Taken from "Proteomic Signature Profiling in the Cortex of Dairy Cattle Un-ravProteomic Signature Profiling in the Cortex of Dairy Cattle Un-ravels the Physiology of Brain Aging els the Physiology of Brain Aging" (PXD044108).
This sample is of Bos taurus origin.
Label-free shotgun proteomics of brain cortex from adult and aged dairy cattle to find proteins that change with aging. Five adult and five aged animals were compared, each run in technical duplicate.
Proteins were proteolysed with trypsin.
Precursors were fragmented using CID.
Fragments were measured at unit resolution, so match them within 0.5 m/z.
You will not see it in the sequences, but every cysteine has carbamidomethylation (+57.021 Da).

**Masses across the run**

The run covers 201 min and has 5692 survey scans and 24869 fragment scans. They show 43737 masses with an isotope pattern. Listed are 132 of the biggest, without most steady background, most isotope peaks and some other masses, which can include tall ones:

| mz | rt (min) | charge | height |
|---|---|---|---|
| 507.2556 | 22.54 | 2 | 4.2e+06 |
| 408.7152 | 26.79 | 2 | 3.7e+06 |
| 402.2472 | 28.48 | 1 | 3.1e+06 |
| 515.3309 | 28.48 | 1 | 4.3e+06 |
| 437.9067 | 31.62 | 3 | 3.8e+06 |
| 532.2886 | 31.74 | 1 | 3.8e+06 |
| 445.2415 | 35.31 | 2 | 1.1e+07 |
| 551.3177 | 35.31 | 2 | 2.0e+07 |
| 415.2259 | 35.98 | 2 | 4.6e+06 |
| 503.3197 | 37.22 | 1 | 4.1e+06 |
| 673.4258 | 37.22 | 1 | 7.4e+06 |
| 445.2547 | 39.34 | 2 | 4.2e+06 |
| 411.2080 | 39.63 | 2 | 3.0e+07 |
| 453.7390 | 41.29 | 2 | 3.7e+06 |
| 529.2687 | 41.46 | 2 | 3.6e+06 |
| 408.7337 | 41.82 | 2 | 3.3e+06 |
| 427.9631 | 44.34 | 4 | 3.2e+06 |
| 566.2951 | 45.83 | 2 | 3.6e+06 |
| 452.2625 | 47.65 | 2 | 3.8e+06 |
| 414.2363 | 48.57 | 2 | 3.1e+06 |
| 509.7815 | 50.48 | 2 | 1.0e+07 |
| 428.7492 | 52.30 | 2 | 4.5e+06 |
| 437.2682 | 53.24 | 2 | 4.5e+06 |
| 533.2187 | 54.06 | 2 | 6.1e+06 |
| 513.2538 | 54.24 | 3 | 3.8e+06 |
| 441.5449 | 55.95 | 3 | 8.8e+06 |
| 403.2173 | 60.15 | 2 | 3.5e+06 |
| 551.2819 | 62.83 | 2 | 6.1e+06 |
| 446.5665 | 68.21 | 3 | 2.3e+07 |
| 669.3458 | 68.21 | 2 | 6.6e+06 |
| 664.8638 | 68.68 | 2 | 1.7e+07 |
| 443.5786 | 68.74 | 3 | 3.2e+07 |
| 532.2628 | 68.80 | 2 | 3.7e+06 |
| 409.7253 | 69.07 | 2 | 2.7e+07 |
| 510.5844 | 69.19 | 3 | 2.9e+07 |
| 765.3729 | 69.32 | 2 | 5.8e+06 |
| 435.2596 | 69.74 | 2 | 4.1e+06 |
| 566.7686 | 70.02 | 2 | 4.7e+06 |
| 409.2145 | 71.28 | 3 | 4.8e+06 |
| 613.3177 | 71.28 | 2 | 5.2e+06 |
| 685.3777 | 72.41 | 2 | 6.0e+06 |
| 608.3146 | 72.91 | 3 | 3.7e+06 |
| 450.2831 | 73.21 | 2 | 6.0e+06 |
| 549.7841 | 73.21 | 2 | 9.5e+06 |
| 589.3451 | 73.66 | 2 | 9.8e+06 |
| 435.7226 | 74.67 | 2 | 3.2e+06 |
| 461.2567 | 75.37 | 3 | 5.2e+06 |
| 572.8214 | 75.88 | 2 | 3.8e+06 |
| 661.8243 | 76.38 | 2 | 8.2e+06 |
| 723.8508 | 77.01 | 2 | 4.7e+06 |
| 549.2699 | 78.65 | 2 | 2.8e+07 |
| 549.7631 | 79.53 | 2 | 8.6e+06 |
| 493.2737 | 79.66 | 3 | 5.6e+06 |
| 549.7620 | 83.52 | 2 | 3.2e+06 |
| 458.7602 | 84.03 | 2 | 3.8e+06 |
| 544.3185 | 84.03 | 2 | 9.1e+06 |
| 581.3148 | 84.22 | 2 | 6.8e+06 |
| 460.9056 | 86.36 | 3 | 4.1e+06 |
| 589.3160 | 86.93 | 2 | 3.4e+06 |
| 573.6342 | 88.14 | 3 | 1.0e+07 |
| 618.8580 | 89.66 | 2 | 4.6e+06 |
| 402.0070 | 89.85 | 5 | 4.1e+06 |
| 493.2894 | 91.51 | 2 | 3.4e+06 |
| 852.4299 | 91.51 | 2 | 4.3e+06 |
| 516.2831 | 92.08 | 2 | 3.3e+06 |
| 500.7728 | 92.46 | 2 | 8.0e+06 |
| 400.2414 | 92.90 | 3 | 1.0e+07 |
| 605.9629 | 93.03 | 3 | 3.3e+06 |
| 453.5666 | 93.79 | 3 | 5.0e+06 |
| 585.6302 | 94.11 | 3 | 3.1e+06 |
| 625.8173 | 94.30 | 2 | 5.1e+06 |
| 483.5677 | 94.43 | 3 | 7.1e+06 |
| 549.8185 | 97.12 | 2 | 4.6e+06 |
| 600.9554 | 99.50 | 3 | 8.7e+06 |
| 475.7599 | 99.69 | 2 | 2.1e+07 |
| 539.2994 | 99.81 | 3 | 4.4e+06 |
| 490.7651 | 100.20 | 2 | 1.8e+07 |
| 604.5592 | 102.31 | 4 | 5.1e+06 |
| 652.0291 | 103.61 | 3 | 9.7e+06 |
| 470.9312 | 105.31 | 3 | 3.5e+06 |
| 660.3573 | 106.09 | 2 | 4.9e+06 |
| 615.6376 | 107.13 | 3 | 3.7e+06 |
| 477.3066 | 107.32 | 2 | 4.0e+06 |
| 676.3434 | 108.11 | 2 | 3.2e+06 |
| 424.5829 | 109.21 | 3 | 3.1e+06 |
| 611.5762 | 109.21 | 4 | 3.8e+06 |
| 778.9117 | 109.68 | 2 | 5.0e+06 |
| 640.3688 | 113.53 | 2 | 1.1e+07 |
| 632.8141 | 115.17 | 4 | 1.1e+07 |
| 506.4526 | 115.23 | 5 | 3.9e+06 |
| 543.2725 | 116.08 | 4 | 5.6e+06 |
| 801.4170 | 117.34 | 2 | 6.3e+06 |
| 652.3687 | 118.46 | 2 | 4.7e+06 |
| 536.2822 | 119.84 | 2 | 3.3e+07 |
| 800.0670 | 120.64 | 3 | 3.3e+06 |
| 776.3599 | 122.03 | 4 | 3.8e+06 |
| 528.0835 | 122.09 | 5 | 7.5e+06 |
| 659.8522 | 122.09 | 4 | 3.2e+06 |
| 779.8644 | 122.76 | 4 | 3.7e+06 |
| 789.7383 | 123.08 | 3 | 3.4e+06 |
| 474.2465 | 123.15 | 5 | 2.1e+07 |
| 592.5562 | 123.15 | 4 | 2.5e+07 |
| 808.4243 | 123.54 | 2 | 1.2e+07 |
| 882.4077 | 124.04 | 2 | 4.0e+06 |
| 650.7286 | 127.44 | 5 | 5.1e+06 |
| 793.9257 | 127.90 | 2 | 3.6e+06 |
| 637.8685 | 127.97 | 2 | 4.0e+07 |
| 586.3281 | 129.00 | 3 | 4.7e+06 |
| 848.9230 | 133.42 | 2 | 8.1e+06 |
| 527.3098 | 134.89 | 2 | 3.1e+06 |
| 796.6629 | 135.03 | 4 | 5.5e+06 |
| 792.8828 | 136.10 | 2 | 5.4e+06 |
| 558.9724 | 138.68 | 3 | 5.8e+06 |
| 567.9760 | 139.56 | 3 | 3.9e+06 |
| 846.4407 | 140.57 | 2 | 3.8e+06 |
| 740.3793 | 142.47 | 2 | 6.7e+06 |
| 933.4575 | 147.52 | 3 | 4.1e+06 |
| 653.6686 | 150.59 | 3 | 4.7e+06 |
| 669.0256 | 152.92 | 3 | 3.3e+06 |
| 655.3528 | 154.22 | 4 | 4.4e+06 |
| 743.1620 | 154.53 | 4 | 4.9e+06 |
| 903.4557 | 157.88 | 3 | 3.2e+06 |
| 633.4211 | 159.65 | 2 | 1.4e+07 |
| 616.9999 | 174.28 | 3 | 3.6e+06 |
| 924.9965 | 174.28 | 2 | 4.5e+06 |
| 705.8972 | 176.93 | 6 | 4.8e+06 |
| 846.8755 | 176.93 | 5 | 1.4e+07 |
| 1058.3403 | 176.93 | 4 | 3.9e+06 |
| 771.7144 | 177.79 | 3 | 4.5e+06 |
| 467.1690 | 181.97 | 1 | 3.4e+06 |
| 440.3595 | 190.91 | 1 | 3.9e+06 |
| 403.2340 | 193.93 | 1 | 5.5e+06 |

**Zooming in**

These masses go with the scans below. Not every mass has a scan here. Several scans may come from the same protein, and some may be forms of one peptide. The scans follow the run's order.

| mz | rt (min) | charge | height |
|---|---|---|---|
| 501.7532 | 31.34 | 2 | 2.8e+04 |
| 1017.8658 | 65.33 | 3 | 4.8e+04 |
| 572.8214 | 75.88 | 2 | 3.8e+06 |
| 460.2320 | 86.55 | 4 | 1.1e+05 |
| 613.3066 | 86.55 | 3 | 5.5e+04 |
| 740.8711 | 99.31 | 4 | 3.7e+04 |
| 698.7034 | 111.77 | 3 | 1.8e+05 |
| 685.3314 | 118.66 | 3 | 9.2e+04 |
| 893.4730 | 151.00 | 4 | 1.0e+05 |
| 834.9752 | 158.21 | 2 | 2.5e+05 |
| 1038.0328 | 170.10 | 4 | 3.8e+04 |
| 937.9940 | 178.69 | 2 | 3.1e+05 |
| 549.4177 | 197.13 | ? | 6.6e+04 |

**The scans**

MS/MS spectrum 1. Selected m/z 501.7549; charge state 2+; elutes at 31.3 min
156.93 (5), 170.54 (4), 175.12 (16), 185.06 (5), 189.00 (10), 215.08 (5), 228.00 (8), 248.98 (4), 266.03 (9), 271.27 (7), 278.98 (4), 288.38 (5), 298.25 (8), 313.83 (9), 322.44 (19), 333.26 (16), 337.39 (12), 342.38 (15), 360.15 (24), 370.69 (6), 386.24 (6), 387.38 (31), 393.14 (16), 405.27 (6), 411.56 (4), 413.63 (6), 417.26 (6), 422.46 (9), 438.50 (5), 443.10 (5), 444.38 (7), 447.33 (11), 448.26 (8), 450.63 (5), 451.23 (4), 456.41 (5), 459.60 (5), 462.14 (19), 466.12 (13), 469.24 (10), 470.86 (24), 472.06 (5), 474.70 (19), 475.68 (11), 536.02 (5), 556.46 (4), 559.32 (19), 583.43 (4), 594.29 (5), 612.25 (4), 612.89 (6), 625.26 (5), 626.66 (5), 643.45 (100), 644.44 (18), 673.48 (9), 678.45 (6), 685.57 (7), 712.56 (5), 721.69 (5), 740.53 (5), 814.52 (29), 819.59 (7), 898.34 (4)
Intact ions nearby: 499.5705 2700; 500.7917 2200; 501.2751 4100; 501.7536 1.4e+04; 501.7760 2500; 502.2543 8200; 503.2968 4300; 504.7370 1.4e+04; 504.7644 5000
Peaks accounted for: 175.12 [y1], 322.44 [y6 2+], 333.26 [y3], 360.15 [b4], 447.33 [y4], 556.46 [b6], 643.45 [y6], 644.44 [y6 isotope], 814.52 [y8]
Leading candidate: TSGNPVNSAR 0.99
Source protein: CLIP-associating protein 1 (CLASP2, A0AAA9SFG5)

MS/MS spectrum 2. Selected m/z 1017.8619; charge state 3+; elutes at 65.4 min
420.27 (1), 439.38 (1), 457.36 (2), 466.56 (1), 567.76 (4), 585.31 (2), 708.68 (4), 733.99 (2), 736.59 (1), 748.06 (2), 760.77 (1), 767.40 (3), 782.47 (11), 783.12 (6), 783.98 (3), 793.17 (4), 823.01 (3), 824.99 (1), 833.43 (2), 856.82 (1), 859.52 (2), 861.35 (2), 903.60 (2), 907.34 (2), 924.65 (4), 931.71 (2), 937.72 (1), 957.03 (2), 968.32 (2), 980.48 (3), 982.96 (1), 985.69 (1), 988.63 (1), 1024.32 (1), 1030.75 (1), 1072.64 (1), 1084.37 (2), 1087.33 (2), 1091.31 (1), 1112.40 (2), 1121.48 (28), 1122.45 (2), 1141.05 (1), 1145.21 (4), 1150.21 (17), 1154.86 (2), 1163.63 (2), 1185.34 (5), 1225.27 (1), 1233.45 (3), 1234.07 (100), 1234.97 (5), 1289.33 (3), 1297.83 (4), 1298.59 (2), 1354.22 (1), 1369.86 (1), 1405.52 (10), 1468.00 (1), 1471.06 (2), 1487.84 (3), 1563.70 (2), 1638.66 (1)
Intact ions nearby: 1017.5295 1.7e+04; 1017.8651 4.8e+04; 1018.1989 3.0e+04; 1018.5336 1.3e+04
Peaks accounted for: 585.31 [b5], 708.68 [y7], 733.99 [y15 2+], 767.40 [y23 3+], 782.47 [y16 2+ or a8], 924.65 [y18 2+], 1121.48 [y22 2+], 1150.21 [y23 2+], 1163.63 [b23-H2O 2+], 1234.07 [y25 2+], 1405.52 [y28 2+]
Leading candidate: QISQQPAGPPAQ[+0.9840]QRPPPQGGPPQPGPGPQR 0.50; QISQQPAGPPAQQ[+0.9840]RPPPQGGPPQPGPGPQR 0.30; QISQQPAGPPAQQRPPPQ[+0.9840]GGPPQPGPGPQR 0.05; none of these 0.15
The fragments leave the site open.
Source protein: Synapsin-1 (SYN1, P17599)

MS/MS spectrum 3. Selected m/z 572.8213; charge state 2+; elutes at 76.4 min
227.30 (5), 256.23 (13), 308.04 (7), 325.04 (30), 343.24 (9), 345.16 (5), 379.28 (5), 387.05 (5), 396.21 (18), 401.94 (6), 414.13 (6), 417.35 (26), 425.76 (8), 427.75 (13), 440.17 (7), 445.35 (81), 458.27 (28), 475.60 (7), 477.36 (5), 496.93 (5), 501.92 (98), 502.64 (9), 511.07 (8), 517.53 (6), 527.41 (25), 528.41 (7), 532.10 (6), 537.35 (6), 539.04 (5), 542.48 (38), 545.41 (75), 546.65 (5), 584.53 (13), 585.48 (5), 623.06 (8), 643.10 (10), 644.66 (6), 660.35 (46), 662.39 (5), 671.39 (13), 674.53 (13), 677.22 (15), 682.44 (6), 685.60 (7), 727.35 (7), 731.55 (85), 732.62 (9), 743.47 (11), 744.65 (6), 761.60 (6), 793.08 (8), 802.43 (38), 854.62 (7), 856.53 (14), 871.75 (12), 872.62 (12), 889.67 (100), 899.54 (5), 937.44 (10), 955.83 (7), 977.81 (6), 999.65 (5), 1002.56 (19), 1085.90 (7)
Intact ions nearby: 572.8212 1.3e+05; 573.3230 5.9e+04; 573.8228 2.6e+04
Peaks accounted for: 325.04 [b4-H2O], 343.24 [b4], 396.21 [b5-H2O], 401.94 [y7 2+], 414.13 [b5], 501.92 [y9 2+], 537.35 [y10 2+], 643.10 [b7], 727.35 [b8-NH3], 731.55 [y6], 732.62 [y6 isotope], 802.43 [y7], 856.53 [y8-NH3], 1002.56 [y9]
Leading candidate: AAEAATQTLLR 0.99
Source protein: Maestro heat like repeat family member 2B (MROH2B, A0AAA9TTY4)

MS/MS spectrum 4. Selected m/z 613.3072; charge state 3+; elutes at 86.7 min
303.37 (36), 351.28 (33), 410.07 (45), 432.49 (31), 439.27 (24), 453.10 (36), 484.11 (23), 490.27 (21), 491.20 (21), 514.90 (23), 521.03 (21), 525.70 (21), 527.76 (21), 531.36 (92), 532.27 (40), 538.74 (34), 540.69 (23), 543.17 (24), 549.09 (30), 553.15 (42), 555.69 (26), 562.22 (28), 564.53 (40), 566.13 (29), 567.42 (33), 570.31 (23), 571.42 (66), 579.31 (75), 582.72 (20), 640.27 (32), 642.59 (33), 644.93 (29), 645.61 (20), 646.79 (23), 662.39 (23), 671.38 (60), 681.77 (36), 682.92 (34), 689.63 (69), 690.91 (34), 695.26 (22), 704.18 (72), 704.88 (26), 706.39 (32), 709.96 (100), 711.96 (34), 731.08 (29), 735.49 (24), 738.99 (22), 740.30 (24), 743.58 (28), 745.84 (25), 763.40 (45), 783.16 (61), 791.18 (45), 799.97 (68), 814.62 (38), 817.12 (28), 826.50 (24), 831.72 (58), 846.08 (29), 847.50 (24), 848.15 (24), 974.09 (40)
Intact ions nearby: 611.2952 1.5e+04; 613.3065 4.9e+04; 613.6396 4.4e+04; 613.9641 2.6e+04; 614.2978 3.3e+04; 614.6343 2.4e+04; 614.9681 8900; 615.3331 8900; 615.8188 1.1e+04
Peaks accounted for: 303.37 [y2], 432.49 [y3], 531.36 [y4], 532.27 [y4 isotope], 538.74 [y8 2+], 555.69 [b13 3+], 645.61 [b10-H2O 2+], 671.38 [y10 2+], 704.18 [b11 2+], 735.49 [y11 2+ or a6], 763.40 [b6], 799.97 [y12 2+], 831.72 [y6]
Leading candidate: [-17.0265]-QKEQEHMINWVEKR 0.98
Source protein: ATP synthase peripheral stalk subunit b, mitochondrial (ATP5PB, P13619)

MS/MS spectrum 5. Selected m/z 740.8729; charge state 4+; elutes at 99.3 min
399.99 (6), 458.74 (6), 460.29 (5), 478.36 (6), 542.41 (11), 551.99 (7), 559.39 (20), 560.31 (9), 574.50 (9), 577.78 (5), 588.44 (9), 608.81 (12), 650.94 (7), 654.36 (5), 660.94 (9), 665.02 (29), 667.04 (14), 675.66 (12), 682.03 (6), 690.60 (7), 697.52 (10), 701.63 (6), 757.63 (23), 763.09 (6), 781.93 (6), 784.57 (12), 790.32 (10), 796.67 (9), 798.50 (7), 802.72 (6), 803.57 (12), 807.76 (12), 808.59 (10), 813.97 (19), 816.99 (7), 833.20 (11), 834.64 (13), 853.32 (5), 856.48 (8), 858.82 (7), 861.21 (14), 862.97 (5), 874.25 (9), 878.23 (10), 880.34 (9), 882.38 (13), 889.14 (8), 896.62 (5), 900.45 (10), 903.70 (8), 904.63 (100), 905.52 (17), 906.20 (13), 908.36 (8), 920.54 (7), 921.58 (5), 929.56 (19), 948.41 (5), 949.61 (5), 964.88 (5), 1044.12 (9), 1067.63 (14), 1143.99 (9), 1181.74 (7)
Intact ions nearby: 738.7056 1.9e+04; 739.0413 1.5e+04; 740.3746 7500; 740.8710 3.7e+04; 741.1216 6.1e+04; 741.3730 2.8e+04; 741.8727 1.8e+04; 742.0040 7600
Peaks accounted for: 542.41 [b4-NH3], 559.39 [b4], 560.31 [b4 isotope], 574.50 [y5], 665.02 [b11 2+], 675.66 [y6], 757.63 [b13 2+], 796.67 [b22 3+], 803.57 [y7], 813.97 [b14 2+], 816.99 [y16 2+], 856.48 [y8-H2O], 878.23 [b15 2+], 906.20 [b25 3+], 1044.12 [b19 2+], 1143.99 [b21 2+]
Leading candidate: RHHQEEVGELLGQIQSSSAAQTQAEAR 0.99
Source protein: Neurofilament heavy polypeptide (NEFH, A0AAA9TL86)

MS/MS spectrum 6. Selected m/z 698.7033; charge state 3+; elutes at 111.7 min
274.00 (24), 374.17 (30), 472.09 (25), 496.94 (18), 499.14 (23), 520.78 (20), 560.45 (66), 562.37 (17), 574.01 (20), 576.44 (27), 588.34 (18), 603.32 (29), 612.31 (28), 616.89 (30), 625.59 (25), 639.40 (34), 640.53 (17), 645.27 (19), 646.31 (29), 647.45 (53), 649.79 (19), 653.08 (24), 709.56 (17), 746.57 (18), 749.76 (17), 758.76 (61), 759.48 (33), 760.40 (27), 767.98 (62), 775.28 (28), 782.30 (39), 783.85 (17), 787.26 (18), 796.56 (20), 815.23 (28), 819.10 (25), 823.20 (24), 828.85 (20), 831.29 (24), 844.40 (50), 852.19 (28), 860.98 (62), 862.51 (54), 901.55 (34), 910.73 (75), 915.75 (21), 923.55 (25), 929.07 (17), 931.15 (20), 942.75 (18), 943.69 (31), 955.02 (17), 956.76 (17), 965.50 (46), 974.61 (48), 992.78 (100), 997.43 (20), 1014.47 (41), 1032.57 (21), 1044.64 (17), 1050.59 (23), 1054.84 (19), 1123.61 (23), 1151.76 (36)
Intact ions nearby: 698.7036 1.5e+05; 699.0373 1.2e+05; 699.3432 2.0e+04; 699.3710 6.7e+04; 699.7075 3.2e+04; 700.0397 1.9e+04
Peaks accounted for: 374.17 [y3], 560.45 [y4], 576.44 [y10 2+], 603.32 [b5], 616.89 [b12 2+ or y11-H2O 2+], 647.45 [y5], 746.57 [y14 2+], 767.98 [b15 2+], 775.28 [y6], 844.40 [b8], 852.19 [b16-H2O 2+], 860.98 [b16 2+], 862.51 [y7], 901.55 [b17-H2O 2+], 910.73 [b17 2+], 943.69 [b9], 974.61 [b18 2+], 1044.64 [b10], 1050.59 [y9], 1151.76 [y10]
Leading candidate: KPTEFIGAVTSTSQSWVQK 0.99
Source protein: Protein 4.1 (EPB41L3, E1B7S3)

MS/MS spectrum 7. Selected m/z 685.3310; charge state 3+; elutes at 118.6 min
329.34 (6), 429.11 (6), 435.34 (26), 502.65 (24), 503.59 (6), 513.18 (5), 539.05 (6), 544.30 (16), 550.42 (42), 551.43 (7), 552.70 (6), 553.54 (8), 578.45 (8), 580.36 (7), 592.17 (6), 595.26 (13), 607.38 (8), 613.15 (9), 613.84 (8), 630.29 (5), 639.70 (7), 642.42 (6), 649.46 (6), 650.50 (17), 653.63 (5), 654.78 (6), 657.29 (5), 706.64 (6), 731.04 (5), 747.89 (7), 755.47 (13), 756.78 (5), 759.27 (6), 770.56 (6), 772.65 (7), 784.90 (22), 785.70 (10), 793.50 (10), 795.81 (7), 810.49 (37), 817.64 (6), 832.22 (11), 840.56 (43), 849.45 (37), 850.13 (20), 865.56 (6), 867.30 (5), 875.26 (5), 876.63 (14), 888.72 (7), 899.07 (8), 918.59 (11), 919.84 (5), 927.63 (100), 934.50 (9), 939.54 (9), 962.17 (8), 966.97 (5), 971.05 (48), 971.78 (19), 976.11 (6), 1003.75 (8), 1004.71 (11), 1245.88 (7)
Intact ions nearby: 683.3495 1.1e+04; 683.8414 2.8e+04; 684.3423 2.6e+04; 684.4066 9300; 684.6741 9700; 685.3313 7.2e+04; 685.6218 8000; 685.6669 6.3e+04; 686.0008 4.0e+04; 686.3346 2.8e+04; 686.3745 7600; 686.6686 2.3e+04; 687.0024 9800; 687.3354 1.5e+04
Peaks accounted for: 435.34 [y3], 550.42 [y4], 551.43 [y4 isotope], 755.47 [b8-NH3], 772.65 [b8], 784.90 [y13 2+], 793.50 [y6-NH3], 810.49 [y6], 840.56 [y14-H2O 2+], 849.45 [y14 2+], 899.07 [y15 2+], 918.59 [y16-H2O 2+], 927.63 [y16 2+], 939.54 [y7], 971.05 [y17 2+]
Leading candidate: ISGVEGTKLDDEFLDMER 0.99
Source protein: SH3 domain containing GRB2 like 3, endophilin A3 (SH3GL3, A0AAA9SU57)

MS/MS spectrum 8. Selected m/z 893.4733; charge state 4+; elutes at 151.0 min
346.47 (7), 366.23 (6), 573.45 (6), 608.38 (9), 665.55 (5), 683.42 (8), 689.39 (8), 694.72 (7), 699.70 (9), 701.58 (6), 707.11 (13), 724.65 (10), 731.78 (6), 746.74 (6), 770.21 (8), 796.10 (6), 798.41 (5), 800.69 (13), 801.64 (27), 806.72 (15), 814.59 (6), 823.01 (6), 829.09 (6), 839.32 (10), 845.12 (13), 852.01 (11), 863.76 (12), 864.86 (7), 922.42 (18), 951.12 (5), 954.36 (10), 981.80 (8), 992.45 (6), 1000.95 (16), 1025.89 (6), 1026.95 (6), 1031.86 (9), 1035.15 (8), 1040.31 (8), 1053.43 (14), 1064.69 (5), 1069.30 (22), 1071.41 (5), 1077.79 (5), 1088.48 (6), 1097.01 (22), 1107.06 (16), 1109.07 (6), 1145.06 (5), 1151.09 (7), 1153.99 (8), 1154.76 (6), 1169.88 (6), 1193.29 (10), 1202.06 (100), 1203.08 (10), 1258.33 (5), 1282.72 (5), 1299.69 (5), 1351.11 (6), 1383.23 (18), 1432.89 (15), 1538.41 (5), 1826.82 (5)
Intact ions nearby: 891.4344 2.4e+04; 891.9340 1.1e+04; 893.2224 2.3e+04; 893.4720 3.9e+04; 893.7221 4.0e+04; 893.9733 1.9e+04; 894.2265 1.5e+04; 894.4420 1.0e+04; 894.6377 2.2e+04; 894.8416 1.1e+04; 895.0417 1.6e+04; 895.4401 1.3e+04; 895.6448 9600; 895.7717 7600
Peaks accounted for: 366.23 [b3], 608.38 [b5], 689.39 [b6-H2O], 699.70 [y12 2+], 701.58 [y6], 746.74 [b14 2+], 800.69 [y7], 806.72 [b7 or b22 3+], 863.76 [b8], 864.86 [b8 isotope], 1000.95 [b27 3+], 1026.95 [y9], 1031.86 [y28 3+ or y18-H2O 2+], 1097.01 [y19 2+], 1107.06 [y30 3+], 1153.99 [y20 2+], 1193.29 [y21-H2O 2+], 1202.06 [y21 2+], 1383.23 [y25 2+], 1432.89 [y26 2+]
Leading candidate: DHIIEVVGSSMPLIGDHQ[+0.9840]DEDKQLIVELVVNK 0.70; DHIIEVVGSSMPLIGDHQDEDKQLIVELVVNK as its M+1 isotope 0.05; DHIIEVVGSSMPLIGDHQDEDKQ[+0.9840]LIVELVVNK 0.05; none of these 0.20
Source protein: Synapsin-1 (SYN1, P17599) (or a close relative), if the peptide is right

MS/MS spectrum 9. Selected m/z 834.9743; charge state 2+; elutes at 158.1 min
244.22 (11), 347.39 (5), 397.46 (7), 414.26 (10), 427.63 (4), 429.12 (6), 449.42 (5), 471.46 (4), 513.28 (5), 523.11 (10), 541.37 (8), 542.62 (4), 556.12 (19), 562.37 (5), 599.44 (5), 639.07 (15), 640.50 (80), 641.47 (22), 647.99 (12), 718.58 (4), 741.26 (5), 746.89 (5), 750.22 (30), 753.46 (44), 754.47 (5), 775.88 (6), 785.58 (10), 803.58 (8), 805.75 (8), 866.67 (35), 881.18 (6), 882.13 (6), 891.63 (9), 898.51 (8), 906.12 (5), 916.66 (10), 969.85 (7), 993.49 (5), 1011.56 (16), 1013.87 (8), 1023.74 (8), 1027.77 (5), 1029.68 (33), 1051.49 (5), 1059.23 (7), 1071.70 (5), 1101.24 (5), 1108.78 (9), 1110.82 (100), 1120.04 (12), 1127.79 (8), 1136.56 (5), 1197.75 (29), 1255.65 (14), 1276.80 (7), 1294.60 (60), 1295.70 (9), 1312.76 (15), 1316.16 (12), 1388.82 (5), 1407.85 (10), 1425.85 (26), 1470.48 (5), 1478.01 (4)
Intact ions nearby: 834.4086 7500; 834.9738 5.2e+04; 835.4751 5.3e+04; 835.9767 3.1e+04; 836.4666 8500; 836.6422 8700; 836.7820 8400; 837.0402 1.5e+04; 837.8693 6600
Peaks accounted for: 244.22 [y2], 347.39 [a4], 414.26 [y4], 541.37 [b6-H2O], 556.12 [y10 2+], 599.44 [y11 2+], 639.07 [y12-H2O 2+], 640.50 [y6], 641.47 [y6 isotope], 647.99 [y12 2+], 750.22 [y14 2+], 753.46 [y7], 754.47 [y7 isotope], 785.58 [b8-H2O], 803.58 [b8], 866.67 [y8], 898.51 [b9-H2O], 916.66 [b9], 1011.56 [b10-H2O], 1013.87 [y9], 1029.68 [b10], 1108.78 [b11-H2O], 1110.82 [y10], 1197.75 [y11], 1255.65 [b12], 1276.80 [y12-H2O], 1294.60 [y12], 1295.70 [y12 isotope], 1312.76 [b13], 1407.85 [b14-H2O], 1425.85 [b14]
Leading candidate: IGFGPSPFLLPEGLPK 0.99
Source protein: Neurofilament heavy polypeptide (NEFH, A0AAA9TL86)

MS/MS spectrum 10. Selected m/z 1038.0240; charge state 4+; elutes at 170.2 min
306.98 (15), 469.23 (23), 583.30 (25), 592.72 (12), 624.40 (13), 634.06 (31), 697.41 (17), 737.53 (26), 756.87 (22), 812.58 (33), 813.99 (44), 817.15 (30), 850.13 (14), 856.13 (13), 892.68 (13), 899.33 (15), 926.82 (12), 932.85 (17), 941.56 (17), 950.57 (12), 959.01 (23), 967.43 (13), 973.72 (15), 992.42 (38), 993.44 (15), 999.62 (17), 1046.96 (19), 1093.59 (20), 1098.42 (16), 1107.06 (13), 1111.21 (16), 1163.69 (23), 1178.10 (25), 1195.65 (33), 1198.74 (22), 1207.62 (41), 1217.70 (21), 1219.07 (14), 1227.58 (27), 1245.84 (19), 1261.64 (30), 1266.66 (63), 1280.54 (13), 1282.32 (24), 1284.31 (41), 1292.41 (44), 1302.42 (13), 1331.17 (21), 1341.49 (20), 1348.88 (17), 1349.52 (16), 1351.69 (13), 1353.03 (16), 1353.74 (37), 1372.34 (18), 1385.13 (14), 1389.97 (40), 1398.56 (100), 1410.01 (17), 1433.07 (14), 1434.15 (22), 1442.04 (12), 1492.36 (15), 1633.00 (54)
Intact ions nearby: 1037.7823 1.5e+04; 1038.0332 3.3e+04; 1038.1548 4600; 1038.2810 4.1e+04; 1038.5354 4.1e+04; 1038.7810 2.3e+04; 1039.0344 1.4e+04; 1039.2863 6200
Peaks accounted for: 469.23 [y4], 583.30 [y5], 634.06 [y11 2+], 697.41 [y6], 756.87 [b14 2+], 812.58 [y7], 941.56 [y8], 1107.06 [b20 2+], 1195.65 [b11], 1198.74 [b22-H2O 2+], 1207.62 [b22 2+], 1261.64 [y23 2+], 1266.66 [y11], 1292.41 [b24 2+], 1349.52 [b25 2+], 1353.74 [y12], 1389.97 [b26-H2O 2+], 1398.56 [b26 2+]
Leading candidate: ALNEFHLGTVLTTDN[+0.9840]PDLFINSIGLVSPVEEDNNPQPK 0.50; ALNEFHLGTVLTTDNPDLFIN[+0.9840]SIGLVSPVEEDNNPQPK 0.15; ALNEFHLGTVLTTDNPDLFINSIGLVSPVEEDNNPQPK as its M+1 isotope 0.05; none of these 0.30
Source protein: Prenylcysteine oxidase 1 (PCYOX1, F1N2K1), if the peptide is right

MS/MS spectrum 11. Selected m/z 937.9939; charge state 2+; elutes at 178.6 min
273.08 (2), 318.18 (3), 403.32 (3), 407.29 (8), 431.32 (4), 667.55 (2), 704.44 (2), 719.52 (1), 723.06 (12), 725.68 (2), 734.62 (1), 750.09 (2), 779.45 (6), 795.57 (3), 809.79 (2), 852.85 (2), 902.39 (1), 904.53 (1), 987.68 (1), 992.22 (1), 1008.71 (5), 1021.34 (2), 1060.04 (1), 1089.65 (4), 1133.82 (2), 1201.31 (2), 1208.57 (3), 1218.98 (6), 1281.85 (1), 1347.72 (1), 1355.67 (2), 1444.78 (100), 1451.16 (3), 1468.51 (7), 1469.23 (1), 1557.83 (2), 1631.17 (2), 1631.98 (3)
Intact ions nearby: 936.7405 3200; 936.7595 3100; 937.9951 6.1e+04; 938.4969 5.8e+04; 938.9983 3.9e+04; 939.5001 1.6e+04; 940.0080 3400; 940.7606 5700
Peaks accounted for: 318.18 [b3], 403.32 [a4], 407.29 [y3], 431.32 [b4], 667.55 [y5], 723.06 [y11 2+], 779.45 [y12 2+], 795.57 [y6], 1089.65 [y8], 1208.57 [b10], 1355.67 [b11], 1444.78 [y11], 1631.98 [b13]
Leading candidate: FGLIPEEFFQFLYPK 0.70; FGLLPEEFFQFLYPK 0.30
I/L variants: identical fragment masses.
Source protein: ATP synthase peripheral stalk subunit b, mitochondrial (ATP5PB, P13619)

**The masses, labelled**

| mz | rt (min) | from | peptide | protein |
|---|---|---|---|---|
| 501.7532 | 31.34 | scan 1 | TSGNPVNSAR | CLASP2 |
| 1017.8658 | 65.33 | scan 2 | QISQQPAGPPAQ[+0.9840]QRPPPQGGPPQPGPGPQR (site uncertain) | SYN1 |
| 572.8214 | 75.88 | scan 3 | AAEAATQTLLR | MROH2B |
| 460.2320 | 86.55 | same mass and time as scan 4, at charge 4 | [-17.0265]-QKEQEHMINWVEKR | ATP5PB |
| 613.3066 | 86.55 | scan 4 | [-17.0265]-QKEQEHMINWVEKR | ATP5PB |
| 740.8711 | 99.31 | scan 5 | RHHQEEVGELLGQIQSSSAAQTQAEAR | NEFH |
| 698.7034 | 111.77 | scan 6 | KPTEFIGAVTSTSQSWVQK | EPB41L3 |
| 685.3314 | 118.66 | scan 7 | ISGVEGTKLDDEFLDMER | SH3GL3 |
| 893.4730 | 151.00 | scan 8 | DHIIEVVGSSMPLIGDHQ[+0.9840]DEDKQLIVELVVNK (uncertain) | SYN1 (or a close relative), if the peptide is right |
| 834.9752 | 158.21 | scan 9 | IGFGPSPFLLPEGLPK | NEFH |
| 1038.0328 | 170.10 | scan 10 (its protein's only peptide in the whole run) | ALNEFHLGTVLTTDN[+0.9840]PDLFINSIGLVSPVEEDNNPQPK (uncertain) | PCYOX1, if the peptide is right (rests on one peptide) |
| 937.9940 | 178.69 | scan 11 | FGLIPEEFFQFLYPK (I or L uncertain) | ATP5PB |
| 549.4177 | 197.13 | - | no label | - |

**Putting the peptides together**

- Scans 4 and 11: 2 peptides of ATP synthase peripheral stalk subunit b, mitochondrial (ATP5PB, P13619). These scans cover residues 56-70 and 209-222 of its 256 residues.
- Scans 5 and 9: 2 peptides of Neurofilament heavy polypeptide (NEFH, A0AAA9TL86). These scans cover residues 227-253 and 406-421 of its 1069 residues.